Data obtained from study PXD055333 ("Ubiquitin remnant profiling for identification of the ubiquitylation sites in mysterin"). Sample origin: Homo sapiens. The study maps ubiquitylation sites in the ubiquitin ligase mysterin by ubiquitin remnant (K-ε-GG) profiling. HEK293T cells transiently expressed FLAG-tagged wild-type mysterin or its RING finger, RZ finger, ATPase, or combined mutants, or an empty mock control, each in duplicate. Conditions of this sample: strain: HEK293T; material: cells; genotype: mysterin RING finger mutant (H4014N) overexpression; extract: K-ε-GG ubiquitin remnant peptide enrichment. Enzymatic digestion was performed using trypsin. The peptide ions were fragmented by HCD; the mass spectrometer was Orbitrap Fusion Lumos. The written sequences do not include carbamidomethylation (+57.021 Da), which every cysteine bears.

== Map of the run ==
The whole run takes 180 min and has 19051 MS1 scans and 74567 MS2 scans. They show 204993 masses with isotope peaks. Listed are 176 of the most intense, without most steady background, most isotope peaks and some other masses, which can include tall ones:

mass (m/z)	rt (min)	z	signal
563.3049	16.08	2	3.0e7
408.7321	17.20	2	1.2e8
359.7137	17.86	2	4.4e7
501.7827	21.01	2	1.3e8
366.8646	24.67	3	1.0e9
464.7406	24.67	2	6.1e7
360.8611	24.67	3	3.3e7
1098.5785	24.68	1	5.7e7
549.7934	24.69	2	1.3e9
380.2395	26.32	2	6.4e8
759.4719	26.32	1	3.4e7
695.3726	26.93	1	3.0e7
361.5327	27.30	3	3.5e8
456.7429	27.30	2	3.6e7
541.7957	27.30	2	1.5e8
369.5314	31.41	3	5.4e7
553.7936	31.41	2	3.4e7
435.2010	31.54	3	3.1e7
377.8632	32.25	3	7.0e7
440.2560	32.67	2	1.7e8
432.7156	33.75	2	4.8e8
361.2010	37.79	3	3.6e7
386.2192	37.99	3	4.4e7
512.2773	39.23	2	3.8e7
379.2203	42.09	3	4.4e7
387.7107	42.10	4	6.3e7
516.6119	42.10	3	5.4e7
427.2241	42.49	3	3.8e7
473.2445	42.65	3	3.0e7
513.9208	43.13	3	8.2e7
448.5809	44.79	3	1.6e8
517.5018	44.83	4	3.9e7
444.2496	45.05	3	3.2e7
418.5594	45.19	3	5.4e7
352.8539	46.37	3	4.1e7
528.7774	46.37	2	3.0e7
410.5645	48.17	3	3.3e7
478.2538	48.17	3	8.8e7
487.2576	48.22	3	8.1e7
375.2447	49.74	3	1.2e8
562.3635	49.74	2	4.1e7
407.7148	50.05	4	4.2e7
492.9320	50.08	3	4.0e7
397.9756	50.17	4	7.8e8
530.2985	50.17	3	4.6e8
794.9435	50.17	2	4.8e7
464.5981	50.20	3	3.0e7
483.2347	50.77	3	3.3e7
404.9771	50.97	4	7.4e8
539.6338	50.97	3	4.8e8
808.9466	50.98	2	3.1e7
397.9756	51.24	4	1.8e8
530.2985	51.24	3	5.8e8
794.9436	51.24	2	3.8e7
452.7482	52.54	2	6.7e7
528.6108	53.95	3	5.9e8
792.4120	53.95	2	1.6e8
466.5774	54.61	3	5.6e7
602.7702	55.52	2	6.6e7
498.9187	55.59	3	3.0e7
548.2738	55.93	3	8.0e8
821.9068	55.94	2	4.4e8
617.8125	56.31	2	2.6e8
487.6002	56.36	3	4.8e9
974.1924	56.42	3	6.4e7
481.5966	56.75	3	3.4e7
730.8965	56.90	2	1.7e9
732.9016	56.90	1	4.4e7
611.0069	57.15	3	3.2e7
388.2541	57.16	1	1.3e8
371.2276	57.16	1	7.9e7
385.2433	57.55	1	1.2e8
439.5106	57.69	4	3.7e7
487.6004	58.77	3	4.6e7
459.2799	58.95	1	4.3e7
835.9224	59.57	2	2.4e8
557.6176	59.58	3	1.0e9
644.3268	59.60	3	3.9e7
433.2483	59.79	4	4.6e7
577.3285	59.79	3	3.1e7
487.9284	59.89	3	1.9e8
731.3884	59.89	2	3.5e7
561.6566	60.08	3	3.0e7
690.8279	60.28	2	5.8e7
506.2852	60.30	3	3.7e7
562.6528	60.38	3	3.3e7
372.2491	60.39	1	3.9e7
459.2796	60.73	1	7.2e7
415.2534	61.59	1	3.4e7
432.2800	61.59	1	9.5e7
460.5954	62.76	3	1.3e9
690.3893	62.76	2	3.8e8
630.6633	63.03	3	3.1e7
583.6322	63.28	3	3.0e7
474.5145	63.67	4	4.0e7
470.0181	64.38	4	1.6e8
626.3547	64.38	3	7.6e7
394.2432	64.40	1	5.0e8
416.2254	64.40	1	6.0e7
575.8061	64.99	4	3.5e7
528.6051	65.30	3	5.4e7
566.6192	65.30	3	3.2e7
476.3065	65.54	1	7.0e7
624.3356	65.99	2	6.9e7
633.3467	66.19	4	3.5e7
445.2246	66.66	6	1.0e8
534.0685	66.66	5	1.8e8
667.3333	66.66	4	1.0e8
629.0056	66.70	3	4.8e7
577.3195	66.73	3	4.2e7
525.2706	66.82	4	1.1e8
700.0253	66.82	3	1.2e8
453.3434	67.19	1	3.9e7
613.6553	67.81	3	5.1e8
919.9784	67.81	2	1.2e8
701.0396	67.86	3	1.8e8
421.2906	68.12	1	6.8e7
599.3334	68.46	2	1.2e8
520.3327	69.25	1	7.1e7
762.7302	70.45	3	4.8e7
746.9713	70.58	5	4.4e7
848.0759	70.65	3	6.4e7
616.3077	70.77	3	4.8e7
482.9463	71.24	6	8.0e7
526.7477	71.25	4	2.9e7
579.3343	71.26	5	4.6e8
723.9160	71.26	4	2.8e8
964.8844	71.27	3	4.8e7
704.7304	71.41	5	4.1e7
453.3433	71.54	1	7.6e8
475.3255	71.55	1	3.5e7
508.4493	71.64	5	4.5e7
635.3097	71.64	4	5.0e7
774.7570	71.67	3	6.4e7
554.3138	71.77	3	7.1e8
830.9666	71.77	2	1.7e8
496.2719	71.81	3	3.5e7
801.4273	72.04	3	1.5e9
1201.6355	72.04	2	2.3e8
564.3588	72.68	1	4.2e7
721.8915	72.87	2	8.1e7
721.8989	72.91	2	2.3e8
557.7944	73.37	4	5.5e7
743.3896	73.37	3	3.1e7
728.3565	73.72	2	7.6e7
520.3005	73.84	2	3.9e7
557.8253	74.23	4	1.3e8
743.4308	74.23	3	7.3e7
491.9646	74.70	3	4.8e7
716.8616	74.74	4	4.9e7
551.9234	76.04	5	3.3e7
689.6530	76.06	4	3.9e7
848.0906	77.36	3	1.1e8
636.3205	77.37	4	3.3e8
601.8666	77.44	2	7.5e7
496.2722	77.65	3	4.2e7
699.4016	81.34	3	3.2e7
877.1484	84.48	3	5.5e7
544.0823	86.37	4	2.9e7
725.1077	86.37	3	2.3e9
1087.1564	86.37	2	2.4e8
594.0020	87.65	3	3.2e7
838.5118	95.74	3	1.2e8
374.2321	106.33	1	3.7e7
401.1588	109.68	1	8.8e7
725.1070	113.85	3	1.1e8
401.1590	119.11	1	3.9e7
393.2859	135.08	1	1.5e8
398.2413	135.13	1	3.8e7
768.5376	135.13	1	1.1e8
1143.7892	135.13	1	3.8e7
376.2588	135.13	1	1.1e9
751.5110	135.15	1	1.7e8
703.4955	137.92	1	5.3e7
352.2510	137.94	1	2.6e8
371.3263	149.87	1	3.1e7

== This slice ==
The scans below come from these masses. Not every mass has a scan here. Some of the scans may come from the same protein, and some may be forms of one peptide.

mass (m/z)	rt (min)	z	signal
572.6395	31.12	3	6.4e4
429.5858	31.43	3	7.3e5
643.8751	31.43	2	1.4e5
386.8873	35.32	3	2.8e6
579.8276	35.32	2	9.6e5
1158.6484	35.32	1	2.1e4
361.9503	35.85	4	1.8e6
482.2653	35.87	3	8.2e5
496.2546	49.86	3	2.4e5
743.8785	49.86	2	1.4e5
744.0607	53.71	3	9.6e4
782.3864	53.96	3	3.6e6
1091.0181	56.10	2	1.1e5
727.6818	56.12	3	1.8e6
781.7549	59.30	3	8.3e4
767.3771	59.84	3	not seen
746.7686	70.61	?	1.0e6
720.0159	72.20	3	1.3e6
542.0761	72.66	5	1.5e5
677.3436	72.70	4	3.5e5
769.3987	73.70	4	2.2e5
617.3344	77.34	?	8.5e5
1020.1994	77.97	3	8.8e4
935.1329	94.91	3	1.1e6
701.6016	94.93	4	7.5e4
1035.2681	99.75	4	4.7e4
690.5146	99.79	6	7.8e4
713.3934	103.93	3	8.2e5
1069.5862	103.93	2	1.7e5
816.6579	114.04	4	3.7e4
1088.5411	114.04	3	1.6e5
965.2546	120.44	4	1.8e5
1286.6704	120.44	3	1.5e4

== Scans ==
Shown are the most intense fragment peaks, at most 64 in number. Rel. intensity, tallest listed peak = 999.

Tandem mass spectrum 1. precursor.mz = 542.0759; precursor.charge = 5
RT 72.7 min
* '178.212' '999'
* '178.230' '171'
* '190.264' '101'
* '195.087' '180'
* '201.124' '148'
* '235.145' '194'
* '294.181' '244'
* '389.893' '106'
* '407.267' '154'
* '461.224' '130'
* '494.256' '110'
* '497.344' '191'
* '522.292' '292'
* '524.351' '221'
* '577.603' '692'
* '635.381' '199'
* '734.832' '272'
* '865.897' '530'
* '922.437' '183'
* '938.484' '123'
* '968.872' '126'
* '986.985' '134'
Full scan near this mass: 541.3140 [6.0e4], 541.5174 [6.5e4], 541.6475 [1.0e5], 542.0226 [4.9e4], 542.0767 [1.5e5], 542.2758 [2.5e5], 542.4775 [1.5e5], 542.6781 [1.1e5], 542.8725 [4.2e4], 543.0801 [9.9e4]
Best candidate: YVK[GG]NTHATTHNAYDLEVIDIFK
Probability: 90%
Peak identities: y2 = 294.181, y3 = 407.267, y4 = 522.292, y5 = 635.381, b11+++ = 461.224, b14++ = 865.897, b14+++ = 577.603, b15++ = 922.437, a2 = 235.145

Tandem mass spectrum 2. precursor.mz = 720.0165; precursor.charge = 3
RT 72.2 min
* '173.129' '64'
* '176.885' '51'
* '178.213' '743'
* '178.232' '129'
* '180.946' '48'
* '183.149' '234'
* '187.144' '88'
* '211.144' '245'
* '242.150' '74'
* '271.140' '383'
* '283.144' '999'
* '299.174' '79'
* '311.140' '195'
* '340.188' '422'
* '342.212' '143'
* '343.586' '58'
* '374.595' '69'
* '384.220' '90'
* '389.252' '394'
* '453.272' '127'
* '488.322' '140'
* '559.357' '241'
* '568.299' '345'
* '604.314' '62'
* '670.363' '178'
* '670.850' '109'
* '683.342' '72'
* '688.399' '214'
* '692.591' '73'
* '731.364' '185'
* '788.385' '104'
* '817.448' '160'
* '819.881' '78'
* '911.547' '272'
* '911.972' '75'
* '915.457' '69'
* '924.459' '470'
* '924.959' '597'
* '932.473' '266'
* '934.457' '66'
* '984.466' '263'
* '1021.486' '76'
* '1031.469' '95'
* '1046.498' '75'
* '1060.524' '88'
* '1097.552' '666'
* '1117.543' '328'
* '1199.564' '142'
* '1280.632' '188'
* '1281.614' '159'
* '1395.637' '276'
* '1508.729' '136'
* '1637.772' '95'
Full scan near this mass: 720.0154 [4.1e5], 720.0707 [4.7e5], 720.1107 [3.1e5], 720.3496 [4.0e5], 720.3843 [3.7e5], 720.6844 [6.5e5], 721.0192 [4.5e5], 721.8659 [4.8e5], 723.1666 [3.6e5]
Best candidate: FYPLEIDYGQDEEAVK[GG]K
Probability: 98%
Peak identities: y2 = 389.252, y3 = 488.322, y4 = 559.357, y5 = 688.399, y6 = 817.448, y7 = 932.473, y8 = 1060.524, y9 = 1117.543, y10 = 1280.632, y11 = 1395.637, y12 = 1508.729, y13 = 1637.772, y15++ = 924.459, b2 = 311.140, a2 = 283.144, internal PLE = 340.188, internal PLEI = 453.272, internal PLEID = 568.299, internal PLEIDY = 731.364, y15++ iso1 = 924.959

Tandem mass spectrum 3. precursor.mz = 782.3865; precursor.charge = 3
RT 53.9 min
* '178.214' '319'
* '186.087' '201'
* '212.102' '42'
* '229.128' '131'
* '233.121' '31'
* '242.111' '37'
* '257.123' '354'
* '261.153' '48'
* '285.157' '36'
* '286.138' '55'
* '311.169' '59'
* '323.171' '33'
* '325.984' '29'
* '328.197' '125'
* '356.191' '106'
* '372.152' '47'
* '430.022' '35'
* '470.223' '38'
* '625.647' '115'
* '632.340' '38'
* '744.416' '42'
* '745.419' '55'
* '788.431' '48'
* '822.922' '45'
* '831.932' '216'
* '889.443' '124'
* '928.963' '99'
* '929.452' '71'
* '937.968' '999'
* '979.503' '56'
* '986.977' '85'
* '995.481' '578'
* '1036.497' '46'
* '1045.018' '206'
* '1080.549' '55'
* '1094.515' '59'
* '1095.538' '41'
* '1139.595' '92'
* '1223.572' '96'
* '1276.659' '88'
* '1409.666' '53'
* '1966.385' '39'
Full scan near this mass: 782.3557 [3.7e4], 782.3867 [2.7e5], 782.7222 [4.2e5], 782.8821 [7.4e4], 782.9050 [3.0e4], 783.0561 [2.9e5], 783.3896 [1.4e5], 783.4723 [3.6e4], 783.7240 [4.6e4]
Best candidate: GGAAVDPDSGLEHSAHVLEK[GG]GGK
Probability: 70%
Alternative assignments: GGAAVDPDSGLEHSAHVLEKGGK[GG] 30%
Too few site-determining ions to place the modification firmly.
Peak identities (top candidate): y3 = 261.153, y5 = 632.340, y6 = 745.419, y10 = 1139.595, y11 = 1276.659, y15++ = 831.932, y16++ = 889.443, y17++ = 937.968, y18++ = 995.481, y19++ = 1045.018, y20++ = 1080.549, b3 = 186.087, b4 = 257.123, b5 = 356.191, y15-H2O++ = 822.922, y17-H2O++ = 928.963, y17-NH3++ = 929.452, y18-NH3++ = 986.977, y19-NH3++ = 1036.497, a4 = 229.128, a5 = 328.197, internal AVD = 286.138, internal PDSGL = 470.223

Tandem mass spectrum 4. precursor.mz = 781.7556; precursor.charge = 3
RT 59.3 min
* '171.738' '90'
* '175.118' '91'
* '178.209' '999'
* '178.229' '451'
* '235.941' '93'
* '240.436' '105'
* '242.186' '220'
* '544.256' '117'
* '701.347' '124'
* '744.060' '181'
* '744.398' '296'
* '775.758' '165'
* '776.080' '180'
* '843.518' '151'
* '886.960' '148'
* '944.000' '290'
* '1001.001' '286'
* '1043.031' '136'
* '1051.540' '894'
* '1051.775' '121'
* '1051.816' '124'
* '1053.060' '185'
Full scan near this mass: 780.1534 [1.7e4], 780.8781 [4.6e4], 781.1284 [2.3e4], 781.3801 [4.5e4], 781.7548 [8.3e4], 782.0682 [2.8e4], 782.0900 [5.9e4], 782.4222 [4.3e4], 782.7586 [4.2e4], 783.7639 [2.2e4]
Best candidate: LKTDIK[GG]VVDRDSEEAEIIR
Probability: 60%
Peak identities: y1 = 175.118, y14++ = 886.960, y17++ = 1051.540, y18+++ = 744.060, b2 = 242.186, y17-NH3++ = 1043.031, parent-H2O+++ = 775.758, parent-NH3+++ = 776.080, y18+++ iso1 = 744.398

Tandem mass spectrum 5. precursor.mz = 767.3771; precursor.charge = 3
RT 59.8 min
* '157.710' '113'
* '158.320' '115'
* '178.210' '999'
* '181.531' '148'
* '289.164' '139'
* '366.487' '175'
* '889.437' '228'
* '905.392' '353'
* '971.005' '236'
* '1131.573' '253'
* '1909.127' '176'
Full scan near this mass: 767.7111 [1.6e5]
Best candidate: GTNSYYK[GG]LQLLEDDKENR
Probability: 60%
Peak identities: y2 = 289.164, y7 = 905.392, y9 = 1131.573, y14++ = 971.005

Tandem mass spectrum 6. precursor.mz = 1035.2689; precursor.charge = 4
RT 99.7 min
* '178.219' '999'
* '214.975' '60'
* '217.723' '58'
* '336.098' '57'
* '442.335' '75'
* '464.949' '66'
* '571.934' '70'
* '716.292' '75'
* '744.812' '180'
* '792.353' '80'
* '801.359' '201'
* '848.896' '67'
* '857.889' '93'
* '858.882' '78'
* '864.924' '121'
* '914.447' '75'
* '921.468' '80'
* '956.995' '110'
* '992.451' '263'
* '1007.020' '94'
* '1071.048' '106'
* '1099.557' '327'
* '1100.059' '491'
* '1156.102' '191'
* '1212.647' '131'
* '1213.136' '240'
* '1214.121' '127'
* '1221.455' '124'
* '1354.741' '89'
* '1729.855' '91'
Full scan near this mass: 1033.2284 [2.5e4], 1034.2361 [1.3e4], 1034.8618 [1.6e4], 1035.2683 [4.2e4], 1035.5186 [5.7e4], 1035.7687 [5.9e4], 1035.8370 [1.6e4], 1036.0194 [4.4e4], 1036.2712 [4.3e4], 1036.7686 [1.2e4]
Best candidate: SANYCHTSQGDPIGLILLGEVALGNMYELK[GG]HASHISK
Probability: 75%
Alternative assignments: SANYCHTSQGDPIGLILLGEVALGNMYELKHASHISK[GG] 15%
Too few site-determining ions to place the modification firmly.
Peak identities (top candidate): y14++ = 864.924, y15++ = 921.468, y16++ = 956.995, y18++ = 1071.048, y19++ = 1099.557, y20++ = 1156.102, y21++ = 1212.647, b11 = 1221.455, b13++ = 716.292, b14++ = 744.812, b15++ = 801.359, b16++ = 857.889, b17++ = 914.447, b15-H2O++ = 792.353, b16-H2O++ = 848.896, y19++ iso1 = 1100.059

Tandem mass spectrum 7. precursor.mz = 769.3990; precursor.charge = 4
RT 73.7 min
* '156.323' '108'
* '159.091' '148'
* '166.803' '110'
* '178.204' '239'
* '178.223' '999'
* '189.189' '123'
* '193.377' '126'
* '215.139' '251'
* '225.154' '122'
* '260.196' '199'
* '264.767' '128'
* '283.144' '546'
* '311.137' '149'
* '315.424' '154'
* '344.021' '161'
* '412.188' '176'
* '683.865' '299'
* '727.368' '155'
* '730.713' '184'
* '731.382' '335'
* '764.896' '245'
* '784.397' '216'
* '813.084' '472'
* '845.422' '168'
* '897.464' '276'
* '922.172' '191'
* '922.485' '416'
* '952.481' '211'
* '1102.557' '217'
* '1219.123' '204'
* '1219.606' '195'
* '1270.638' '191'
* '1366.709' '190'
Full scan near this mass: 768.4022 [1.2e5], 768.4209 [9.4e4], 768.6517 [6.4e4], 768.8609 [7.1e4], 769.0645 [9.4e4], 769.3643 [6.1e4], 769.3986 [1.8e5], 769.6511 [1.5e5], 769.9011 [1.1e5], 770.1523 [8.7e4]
Best candidate: FYTLIPHDFGM[Oxidation]K[GG]KPPLLNNADSVQAK
Probability: 30%
Alternative assignments: FYTLIPHDFGM[Oxidation]KK[GG]PPLLNNADSVQAK 20%; FYTLIPHDFGM[Oxidation]KKPPLLNNADSVQAK[GG] 5%
Too few site-determining ions to place the modification firmly.
Peak identities (top candidate): y13 = 1366.709, y13++ = 683.865, y21++ = 1219.123, y21+++ = 813.084, b2 = 311.137, b3 = 412.188, a2 = 283.144, parent-H2O++++ = 764.896

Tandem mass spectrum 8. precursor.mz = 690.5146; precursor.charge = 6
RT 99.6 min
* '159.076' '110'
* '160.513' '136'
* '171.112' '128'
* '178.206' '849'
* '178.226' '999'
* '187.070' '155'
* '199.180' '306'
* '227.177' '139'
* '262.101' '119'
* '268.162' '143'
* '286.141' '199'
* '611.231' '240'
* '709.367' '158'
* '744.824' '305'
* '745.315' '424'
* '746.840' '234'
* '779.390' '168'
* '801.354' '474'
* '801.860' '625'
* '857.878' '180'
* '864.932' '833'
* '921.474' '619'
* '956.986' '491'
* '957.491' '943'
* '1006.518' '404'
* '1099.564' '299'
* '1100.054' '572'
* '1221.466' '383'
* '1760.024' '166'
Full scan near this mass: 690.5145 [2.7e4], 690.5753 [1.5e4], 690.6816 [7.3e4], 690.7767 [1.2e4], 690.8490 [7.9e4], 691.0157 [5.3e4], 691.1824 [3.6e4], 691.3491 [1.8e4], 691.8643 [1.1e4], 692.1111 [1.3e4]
Best candidate: SANYCHTSQGDPIGLILLGEVALGNMYELK[GG]HASHISK
Probability: 65%
Alternative assignments: SANYCHTSQGDPIGLILLGEVALGNMYELKHASHISK[GG] 25%
Too few site-determining ions to place the modification firmly.
Peak identities (top candidate): y12++ = 779.390, y14++ = 864.932, y15++ = 921.474, y16++ = 956.986, y17++ = 1006.518, y19++ = 1099.564, b2 = 159.076, b11 = 1221.466, b11++ = 611.231, b14++ = 744.824, b15++ = 801.354, internal IG = 171.112, internal GE = 187.070, internal LI-CO = 199.180, internal LI = 227.177, internal GEV = 286.141, b15++ iso1 = 801.860, y16++ iso1 = 957.491

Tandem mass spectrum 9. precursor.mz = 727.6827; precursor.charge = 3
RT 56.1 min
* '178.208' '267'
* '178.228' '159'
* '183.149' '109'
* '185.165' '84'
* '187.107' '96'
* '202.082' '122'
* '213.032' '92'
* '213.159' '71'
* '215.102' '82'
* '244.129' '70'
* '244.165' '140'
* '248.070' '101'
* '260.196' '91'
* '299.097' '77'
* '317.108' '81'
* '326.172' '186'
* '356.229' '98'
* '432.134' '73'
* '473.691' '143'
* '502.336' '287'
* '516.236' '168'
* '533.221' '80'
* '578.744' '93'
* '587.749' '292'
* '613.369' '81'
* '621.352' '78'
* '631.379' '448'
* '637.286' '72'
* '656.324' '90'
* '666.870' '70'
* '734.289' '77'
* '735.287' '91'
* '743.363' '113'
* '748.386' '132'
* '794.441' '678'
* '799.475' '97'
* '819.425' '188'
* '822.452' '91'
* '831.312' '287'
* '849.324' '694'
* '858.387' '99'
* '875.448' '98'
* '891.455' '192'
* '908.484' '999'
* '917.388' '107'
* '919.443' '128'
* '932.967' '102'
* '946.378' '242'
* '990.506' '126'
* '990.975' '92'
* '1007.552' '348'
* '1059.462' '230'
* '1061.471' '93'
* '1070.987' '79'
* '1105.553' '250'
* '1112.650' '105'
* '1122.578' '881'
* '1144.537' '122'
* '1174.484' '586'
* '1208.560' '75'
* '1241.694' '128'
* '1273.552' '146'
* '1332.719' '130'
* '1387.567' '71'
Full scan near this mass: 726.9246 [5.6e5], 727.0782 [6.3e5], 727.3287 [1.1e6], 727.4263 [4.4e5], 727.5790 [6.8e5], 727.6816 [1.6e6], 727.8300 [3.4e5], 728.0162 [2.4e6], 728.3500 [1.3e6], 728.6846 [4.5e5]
Best candidate: GGSDDSSKDPIDVNYEK[GG]LK
Probability: 98%
Peak identities: y2 = 260.196, y3 = 502.336, y4 = 631.379, y5 = 794.441, y6 = 908.484, y7 = 1007.552, y8 = 1122.578, y10 = 1332.719, y10++ = 666.870, y14++ = 875.448, y15++ = 932.967, b3 = 202.082, b4 = 317.108, b5 = 432.134, b8 = 734.289, b9 = 849.324, b10 = 946.378, b10++ = 473.691, b11 = 1059.462, b12 = 1174.484, b12++ = 587.749, b13 = 1273.552, b13++ = 637.286, y4-H2O = 613.369, y6-NH3 = 891.455, y8-NH3 = 1105.553, b4-H2O = 299.097, b9-H2O = 831.312, b12-H2O++ = 578.744, internal DV-CO = 187.107, internal DV = 215.102, internal KD = 244.129, internal DPI = 326.172, internal K[GG]L = 356.229

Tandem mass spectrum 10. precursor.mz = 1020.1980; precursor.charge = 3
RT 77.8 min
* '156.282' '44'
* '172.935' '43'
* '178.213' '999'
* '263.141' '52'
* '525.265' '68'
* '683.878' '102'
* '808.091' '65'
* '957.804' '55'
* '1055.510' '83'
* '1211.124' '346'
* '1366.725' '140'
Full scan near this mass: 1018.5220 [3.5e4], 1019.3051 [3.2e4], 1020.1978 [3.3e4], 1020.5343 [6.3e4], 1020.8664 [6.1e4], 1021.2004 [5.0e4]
Best candidate: FYTLIPHDFGMK[GG]KPPLLNNADSVQAK
Probability: 35%
Alternative assignments: FYTLIPHDFGMKK[GG]PPLLNNADSVQAK 25%
Too few site-determining ions to place the modification firmly.
Peak identities (top candidate): y13 = 1366.725, y13++ = 683.878, y21++ = 1211.124, b4 = 525.265

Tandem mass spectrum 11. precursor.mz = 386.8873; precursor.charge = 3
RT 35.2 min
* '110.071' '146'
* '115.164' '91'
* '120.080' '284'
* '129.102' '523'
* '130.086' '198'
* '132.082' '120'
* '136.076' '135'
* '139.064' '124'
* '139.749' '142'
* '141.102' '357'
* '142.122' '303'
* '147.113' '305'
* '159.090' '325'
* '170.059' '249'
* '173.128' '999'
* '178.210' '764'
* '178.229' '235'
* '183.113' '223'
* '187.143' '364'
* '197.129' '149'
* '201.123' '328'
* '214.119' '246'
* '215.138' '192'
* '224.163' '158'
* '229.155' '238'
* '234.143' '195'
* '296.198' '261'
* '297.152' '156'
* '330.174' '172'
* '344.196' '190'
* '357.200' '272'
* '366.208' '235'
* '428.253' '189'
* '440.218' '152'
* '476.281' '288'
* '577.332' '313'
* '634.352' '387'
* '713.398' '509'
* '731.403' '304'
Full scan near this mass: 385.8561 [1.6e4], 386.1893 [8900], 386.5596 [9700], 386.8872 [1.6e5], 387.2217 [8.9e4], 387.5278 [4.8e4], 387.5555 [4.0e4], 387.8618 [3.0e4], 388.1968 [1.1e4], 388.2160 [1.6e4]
Best candidate: LTVNPGTK[GG]SK
Probability: 99%
Peak identities: y1 = 147.113, y2 = 234.143, y3 = 476.281, y4 = 577.332, y5 = 634.352, y6 = 731.403, y6++ = 366.208, b2 = 215.138, b4 = 428.253, y1-H2O = 129.102, y1-NH3 = 130.086, y6-H2O = 713.398, y6-H2O++ = 357.200, b2-H2O = 197.129, b3-H2O = 296.198, a2 = 187.143

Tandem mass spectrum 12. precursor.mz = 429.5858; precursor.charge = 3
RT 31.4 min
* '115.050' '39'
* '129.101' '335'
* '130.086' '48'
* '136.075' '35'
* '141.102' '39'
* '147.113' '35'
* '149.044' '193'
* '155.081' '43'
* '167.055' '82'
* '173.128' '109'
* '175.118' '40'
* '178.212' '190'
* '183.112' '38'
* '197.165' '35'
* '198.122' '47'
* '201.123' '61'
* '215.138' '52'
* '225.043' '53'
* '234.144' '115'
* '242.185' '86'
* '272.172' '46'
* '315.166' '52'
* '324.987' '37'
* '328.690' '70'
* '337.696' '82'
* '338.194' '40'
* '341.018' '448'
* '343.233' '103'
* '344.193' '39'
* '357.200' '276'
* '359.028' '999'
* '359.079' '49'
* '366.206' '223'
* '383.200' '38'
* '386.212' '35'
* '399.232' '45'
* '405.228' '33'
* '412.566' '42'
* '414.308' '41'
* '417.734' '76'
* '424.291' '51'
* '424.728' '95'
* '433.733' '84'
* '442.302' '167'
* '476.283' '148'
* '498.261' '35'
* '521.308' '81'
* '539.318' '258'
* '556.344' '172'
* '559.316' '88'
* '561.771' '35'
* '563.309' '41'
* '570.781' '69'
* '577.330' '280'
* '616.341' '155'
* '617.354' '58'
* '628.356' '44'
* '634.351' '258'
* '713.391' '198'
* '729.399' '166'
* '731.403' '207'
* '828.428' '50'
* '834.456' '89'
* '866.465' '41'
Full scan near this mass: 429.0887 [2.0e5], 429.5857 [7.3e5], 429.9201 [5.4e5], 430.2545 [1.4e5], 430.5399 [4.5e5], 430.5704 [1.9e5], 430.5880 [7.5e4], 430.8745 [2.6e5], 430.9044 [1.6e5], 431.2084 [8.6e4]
Compared with scan 11, this peptide measures about 128.10 Da heavier. The peaks in common include that scan's y1, y2, y3, y4, y5, y6 and y6++. Moved by the same mass: that scan's b2 to 343.233 (b3 here), b4 to 556.344 (b5 here).
Best candidate: KLTVNPGTK[GG]SK
Probability: 99%
Peak identities: y1 = 147.113, y2 = 234.144, y3 = 476.283, y4 = 577.330, y5 = 634.351, y6 = 731.403, y6++ = 366.206, b2 = 242.185, b3 = 343.233, b4 = 442.302, b5 = 556.344, y1-H2O = 129.101, y1-NH3 = 130.086, y4-H2O = 559.316, y5-H2O = 616.341, y6-H2O = 713.391, y6-H2O++ = 357.200, y7-NH3 = 828.428, b4-H2O = 424.291, b5-NH3 = 539.318, a4 = 414.308, internal TVN = 315.166

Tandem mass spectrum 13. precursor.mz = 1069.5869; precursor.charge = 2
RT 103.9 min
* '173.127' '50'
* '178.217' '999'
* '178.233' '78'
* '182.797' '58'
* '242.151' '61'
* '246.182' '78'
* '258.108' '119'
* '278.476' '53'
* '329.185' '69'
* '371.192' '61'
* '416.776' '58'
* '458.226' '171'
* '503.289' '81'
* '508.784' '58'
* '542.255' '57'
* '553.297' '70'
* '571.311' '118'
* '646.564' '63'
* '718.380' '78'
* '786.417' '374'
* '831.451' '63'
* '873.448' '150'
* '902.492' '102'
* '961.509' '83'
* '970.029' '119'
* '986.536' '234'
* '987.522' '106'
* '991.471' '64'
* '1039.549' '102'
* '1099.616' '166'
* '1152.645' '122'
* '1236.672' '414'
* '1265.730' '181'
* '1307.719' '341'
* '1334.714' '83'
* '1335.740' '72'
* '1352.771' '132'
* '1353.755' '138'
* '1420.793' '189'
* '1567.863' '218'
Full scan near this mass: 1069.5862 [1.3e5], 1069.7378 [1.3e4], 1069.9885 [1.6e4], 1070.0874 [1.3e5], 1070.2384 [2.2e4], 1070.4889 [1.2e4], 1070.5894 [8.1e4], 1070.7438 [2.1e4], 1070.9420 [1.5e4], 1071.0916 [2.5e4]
Best candidate: SLQELFLAHILSPWGAEVK
Probability: 99%
Peak identities: y2 = 246.182, y5 = 503.289, y7 = 786.417, y8 = 873.448, y9 = 986.536, y10 = 1099.616, y11 = 1236.672, y12 = 1307.719, y13 = 1420.793, y14 = 1567.863, b3 = 329.185, b4 = 458.226, b5 = 571.311, b6 = 718.380, b7 = 831.451, b8 = 902.492, b9 = 1039.549, b10 = 1152.645, b11 = 1265.730, b12 = 1352.771, b5-H2O = 553.297, b12-NH3 = 1335.740, b18-H2O++ = 987.522, a2 = 173.127, internal LQ = 242.151, internal QE = 258.108, internal LQE = 371.192

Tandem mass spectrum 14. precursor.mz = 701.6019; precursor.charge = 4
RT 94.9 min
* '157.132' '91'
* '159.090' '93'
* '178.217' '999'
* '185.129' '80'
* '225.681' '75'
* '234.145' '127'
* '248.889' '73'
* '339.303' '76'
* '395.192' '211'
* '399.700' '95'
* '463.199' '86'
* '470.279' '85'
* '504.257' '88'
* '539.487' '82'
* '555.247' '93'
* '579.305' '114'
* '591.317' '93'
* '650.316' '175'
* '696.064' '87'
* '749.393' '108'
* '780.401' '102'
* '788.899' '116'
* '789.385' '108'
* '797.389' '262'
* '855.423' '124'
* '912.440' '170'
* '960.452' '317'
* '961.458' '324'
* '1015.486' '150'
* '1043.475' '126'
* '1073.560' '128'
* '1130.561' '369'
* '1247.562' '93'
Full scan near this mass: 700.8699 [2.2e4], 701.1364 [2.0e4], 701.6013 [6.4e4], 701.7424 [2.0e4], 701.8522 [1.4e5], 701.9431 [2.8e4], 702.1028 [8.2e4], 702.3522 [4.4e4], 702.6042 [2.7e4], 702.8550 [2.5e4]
Best candidate: IAPPEAPVTGYMFGK[GG]GIYFADMVSK
Probability: 90%
Peak identities: y2 = 234.145, y6 = 650.316, y7 = 797.389, y8 = 960.452, y10 = 1130.561, y13++ = 788.899, b2 = 185.129, a2 = 157.132, internal APPE = 395.192, internal FGK[GG]G = 504.257, internal PPEAPV = 591.317, y8 iso1 = 961.458

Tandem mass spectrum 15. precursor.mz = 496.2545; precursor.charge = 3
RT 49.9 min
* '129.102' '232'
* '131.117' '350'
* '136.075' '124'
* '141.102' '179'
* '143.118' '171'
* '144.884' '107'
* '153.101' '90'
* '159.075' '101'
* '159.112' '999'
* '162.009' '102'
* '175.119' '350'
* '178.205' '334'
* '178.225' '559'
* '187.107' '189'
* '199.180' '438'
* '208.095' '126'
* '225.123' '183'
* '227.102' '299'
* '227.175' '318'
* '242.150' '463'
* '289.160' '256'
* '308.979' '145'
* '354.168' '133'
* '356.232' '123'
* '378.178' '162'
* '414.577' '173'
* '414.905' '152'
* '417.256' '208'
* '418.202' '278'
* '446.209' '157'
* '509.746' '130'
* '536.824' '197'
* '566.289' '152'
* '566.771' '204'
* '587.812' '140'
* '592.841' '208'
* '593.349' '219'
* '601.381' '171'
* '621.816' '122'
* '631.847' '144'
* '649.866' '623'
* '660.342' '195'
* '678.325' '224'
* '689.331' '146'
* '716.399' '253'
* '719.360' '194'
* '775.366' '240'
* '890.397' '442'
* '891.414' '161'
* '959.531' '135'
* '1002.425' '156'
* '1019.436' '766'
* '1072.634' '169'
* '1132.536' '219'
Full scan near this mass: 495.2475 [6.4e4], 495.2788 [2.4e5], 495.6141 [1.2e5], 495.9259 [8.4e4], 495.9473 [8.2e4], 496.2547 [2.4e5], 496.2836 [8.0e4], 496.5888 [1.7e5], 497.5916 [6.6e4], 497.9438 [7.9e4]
Best candidate: LQLLEDDK[GG]ENR
Probability: 99%
Peak identities: y1 = 175.119, y2 = 289.160, y3 = 418.202, y4 = 660.342, y5 = 775.366, y6 = 890.397, y7 = 1019.436, y8 = 1132.536, y8++ = 566.771, y8+++ = 378.178, b2 = 242.150, y7-NH3 = 1002.425, y10-H2O++ = 678.325, b2-NH3 = 225.123

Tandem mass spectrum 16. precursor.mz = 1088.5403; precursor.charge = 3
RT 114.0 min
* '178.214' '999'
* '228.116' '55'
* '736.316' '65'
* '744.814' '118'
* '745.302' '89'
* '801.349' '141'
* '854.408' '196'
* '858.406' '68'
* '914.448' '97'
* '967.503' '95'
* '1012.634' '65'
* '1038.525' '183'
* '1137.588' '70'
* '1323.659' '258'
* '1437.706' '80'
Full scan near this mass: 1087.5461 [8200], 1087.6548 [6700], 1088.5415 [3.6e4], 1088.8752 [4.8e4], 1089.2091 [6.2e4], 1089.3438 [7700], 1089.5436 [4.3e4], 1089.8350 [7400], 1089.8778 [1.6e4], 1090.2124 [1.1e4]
Best candidate: SANYCHTSQGDPIGLILLGEVALGNMYELK
Probability: 90%
Peak identities: y7 = 854.408, y8 = 967.503, y9 = 1038.525, y10 = 1137.588, y12 = 1323.659, b14++ = 744.814, b15++ = 801.349, b17++ = 914.448

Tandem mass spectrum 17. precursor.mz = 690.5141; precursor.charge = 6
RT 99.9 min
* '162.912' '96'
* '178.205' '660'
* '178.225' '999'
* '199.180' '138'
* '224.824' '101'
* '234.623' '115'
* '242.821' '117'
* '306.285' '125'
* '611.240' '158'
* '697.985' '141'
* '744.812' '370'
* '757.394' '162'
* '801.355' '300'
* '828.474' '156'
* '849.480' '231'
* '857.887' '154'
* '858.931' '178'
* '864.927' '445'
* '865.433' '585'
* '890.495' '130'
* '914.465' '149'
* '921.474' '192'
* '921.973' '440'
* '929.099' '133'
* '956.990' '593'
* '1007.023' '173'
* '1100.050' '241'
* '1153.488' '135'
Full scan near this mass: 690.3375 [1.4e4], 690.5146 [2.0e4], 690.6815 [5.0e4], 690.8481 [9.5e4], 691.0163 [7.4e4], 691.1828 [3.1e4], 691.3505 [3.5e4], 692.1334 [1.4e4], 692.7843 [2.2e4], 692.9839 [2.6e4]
Best candidate: SANYCHTSQGDPIGLILLGEVALGNMYELKHASHISK[GG]
Probability: 30%
Alternative assignments: SANYCHTSQGDPIGLILLGEVALGNMYELK[GG]HASHISK 30%
Too few site-determining ions to place the modification firmly.
Peak identities (top candidate): y14++ = 864.927, y15++ = 921.474, y16++ = 956.990, b11++ = 611.240, b14++ = 744.812, b15++ = 801.355, b16++ = 857.887, y14++ iso1 = 865.433

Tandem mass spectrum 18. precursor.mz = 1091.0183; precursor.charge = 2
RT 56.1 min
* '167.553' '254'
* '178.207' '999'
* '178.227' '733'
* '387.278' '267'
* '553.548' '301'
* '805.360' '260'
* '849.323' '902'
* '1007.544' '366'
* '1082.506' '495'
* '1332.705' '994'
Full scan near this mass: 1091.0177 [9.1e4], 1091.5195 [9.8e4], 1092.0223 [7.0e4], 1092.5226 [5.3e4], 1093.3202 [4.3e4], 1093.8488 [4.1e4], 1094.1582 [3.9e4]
Same neutral mass as scan 9, at another charge and at about the same time. Shared peaks include that scan's b9, y7 and y10.
Best candidate: GGSDDSSKDPIDVNYEK[GG]LK
Probability: 50%
Alternative assignments: GGSDDSSKDPIDVNYEKLK[GG] 5%
Too few site-determining ions to place the modification firmly.
Peak identities (top candidate): y7 = 1007.544, y10 = 1332.705, b9 = 849.323, parent-NH3++ = 1082.506

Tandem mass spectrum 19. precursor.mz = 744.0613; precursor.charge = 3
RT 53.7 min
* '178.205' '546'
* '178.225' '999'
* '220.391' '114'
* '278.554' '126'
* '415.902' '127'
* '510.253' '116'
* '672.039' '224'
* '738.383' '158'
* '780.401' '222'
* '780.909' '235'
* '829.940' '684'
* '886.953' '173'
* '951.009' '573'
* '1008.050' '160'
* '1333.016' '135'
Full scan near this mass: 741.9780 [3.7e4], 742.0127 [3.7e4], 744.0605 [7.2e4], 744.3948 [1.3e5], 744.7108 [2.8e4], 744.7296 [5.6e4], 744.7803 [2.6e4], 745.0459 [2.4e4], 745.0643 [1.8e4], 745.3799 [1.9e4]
Best candidate: TDIK[GG]VVDRDSEEAEIIRK
Probability: 60%
Peak identities: y13++ = 780.401, y14++ = 829.940, y15++ = 951.009, y16+++ = 672.039, parent-NH3+++ = 738.383, y13++ iso1 = 780.909

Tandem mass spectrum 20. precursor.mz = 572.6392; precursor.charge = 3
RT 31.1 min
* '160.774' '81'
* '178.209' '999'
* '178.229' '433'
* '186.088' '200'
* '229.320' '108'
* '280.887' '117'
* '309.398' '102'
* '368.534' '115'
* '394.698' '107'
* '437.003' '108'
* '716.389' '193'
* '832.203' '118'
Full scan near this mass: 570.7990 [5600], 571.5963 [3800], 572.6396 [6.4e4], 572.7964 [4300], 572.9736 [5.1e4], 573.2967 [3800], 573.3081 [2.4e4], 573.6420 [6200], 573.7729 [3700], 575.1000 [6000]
Best candidate: GQVKEEGINKSEK[GG]R
Probability: 20%
Alternative assignments: GQVKEEGINK[GG]SEKR 20%; GQVK[GG]EEGINKSEKR 20%
Too few site-determining ions to place the modification firmly.
Peak identities (top candidate): y11++ = 716.389, b2 = 186.088

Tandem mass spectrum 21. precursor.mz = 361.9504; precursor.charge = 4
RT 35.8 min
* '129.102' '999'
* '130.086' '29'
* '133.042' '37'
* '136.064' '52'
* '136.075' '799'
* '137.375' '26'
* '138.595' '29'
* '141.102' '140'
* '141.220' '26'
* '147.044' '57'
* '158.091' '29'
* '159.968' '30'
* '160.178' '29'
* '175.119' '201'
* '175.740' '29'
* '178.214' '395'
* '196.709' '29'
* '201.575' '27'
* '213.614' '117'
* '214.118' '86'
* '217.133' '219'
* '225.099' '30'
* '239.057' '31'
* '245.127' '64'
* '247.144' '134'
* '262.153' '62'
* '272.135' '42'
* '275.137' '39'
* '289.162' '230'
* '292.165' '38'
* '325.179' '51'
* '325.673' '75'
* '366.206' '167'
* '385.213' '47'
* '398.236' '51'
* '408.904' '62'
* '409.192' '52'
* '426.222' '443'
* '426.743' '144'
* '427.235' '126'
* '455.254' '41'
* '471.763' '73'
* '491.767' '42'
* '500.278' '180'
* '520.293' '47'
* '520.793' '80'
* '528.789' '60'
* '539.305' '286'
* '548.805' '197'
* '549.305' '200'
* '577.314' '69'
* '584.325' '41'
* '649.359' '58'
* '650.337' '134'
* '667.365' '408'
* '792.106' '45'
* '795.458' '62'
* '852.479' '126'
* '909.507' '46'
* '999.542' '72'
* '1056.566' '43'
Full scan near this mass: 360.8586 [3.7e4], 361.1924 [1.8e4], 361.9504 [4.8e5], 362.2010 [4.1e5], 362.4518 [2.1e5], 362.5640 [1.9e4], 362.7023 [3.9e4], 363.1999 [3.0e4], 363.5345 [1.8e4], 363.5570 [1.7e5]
Best candidate: YKPFK[GG]QLHNR
Probability: 99%
Peak identities: y1 = 175.119, y2 = 289.162, y3 = 426.222, y3++ = 213.614, y4 = 539.305, y5 = 667.365, y6 = 909.507, y6++ = 455.254, y7 = 1056.566, y7++ = 528.789, y8++ = 577.314, y8+++ = 385.213, b2 = 292.165, y1-NH3 = 158.091, y2-NH3 = 272.135, y3-NH3 = 409.192, y5-NH3 = 650.337, y5-NH3++ = 325.673, b2-NH3 = 275.137, internal PF-CO = 217.133, internal PF = 245.127, Imm-Y = 136.075

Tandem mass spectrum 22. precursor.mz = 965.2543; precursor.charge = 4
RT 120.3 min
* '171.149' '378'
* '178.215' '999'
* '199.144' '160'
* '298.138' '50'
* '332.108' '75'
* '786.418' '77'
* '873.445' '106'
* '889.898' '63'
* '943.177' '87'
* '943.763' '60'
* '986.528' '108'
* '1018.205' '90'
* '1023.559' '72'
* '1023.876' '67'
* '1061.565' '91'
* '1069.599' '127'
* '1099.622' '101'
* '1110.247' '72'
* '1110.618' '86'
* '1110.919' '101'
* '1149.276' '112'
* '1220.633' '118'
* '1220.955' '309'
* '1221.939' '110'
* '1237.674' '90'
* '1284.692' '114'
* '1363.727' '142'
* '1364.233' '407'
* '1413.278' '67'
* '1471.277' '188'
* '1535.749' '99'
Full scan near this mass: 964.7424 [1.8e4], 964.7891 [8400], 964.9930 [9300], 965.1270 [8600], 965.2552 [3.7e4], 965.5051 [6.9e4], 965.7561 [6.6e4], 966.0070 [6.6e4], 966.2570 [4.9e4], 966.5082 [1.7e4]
Relative to scan 13, this peptide measures about 1719.83 Da heavier. Recurring here: that scan's y7, y8, y9 and y10.
Best candidate: VVSEDFLQDVSASTK[GG]SLQELFLAHILSPWGAEVK
Probability: 90%
Peak identities: y7 = 786.418, y8 = 873.445, y9 = 986.528, y10 = 1099.622, y19++ = 1069.599, y22++ = 1284.692, y24++ = 1363.727, y25++ = 1413.278, y27+++ = 1023.559, y29+++ = 1110.247, y32+++ = 1220.633, b2 = 199.144, a2 = 171.149, internal SED = 332.108, y24++ iso1 = 1364.233

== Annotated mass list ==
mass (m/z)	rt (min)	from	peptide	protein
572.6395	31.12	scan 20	GQVKEEGINKSEK[GG]R (only a guess)	PARP1, if the peptide is right
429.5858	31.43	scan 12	KLTVNPGTK[GG]SK	PARP1
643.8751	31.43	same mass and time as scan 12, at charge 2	KLTVNPGTK[GG]SK	PARP1
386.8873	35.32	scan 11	LTVNPGTK[GG]SK	PARP1
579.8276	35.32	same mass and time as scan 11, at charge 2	LTVNPGTK[GG]SK	PARP1
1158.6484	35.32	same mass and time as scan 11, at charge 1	LTVNPGTK[GG]SK	PARP1
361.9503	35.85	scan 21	YKPFK[GG]QLHNR	PARP1
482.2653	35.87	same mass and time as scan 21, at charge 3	YKPFK[GG]QLHNR	PARP1
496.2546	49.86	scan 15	LQLLEDDK[GG]ENR	PARP1
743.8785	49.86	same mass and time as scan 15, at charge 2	LQLLEDDK[GG]ENR	PARP1
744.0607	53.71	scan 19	TDIK[GG]VVDRDSEEAEIIRK (uncertain)	PARP1, if the peptide is right
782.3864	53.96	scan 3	GGAAVDPDSGLEHSAHVLEK[GG]GGK (site uncertain)	PARP1
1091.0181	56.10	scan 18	GGSDDSSKDPIDVNYEK[GG]LK (uncertain)	PARP1, if the peptide is right
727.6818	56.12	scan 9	GGSDDSSKDPIDVNYEK[GG]LK	PARP1
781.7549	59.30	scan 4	LKTDIK[GG]VVDRDSEEAEIIR (uncertain)	PARP1, if the peptide is right
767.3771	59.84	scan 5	GTNSYYK[GG]LQLLEDDKENR (uncertain)	PARP1, if the peptide is right
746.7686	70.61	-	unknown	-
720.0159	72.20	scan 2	FYPLEIDYGQDEEAVK[GG]K	PARP1
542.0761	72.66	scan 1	YVK[GG]NTHATTHNAYDLEVIDIFK	PARP1
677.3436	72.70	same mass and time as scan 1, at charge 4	YVK[GG]NTHATTHNAYDLEVIDIFK	PARP1
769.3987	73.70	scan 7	FYTLIPHDFGM[Oxidation]K[GG]KPPLLNNADSVQAK (only a guess)	PARP1, if the peptide is right
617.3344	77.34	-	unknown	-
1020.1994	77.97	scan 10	FYTLIPHDFGMK[GG]KPPLLNNADSVQAK (only a guess)	PARP1, if the peptide is right
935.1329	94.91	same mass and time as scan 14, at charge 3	IAPPEAPVTGYMFGK[GG]GIYFADMVSK	PARP1
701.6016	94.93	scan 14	IAPPEAPVTGYMFGK[GG]GIYFADMVSK	PARP1
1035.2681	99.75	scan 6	SANYCHTSQGDPIGLILLGEVALGNMYELK[GG]HASHISK (site uncertain)	PARP1
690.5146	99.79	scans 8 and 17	SANYCHTSQGDPIGLILLGEVALGNMYELK[GG]HASHISK (site uncertain)	PARP1
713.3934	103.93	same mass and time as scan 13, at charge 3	SLQELFLAHILSPWGAEVK	PARP1
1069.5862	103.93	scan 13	SLQELFLAHILSPWGAEVK	PARP1
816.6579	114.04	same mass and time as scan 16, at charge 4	SANYCHTSQGDPIGLILLGEVALGNMYELK	PARP1
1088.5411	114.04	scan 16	SANYCHTSQGDPIGLILLGEVALGNMYELK	PARP1
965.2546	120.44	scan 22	VVSEDFLQDVSASTK[GG]SLQELFLAHILSPWGAEVK	PARP1
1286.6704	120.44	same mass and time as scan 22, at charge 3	VVSEDFLQDVSASTK[GG]SLQELFLAHILSPWGAEVK	PARP1

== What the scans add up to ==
- Scans 1, 2, 3, 6, 8, 9, 11, 12, 13, 14, 15, 16, 21 and 22: 13 peptides of Poly [ADP-ribose] polymerase 1 (PARP1, P09874). These scans cover residues 453-486, 529-551, 572-582, 638-664, 780-798, 817-838, 848-857 and 879-940 of its 1014 residues. Scans 4, 5, 7, 10, 17, 18, 19 and 20 may belong here too.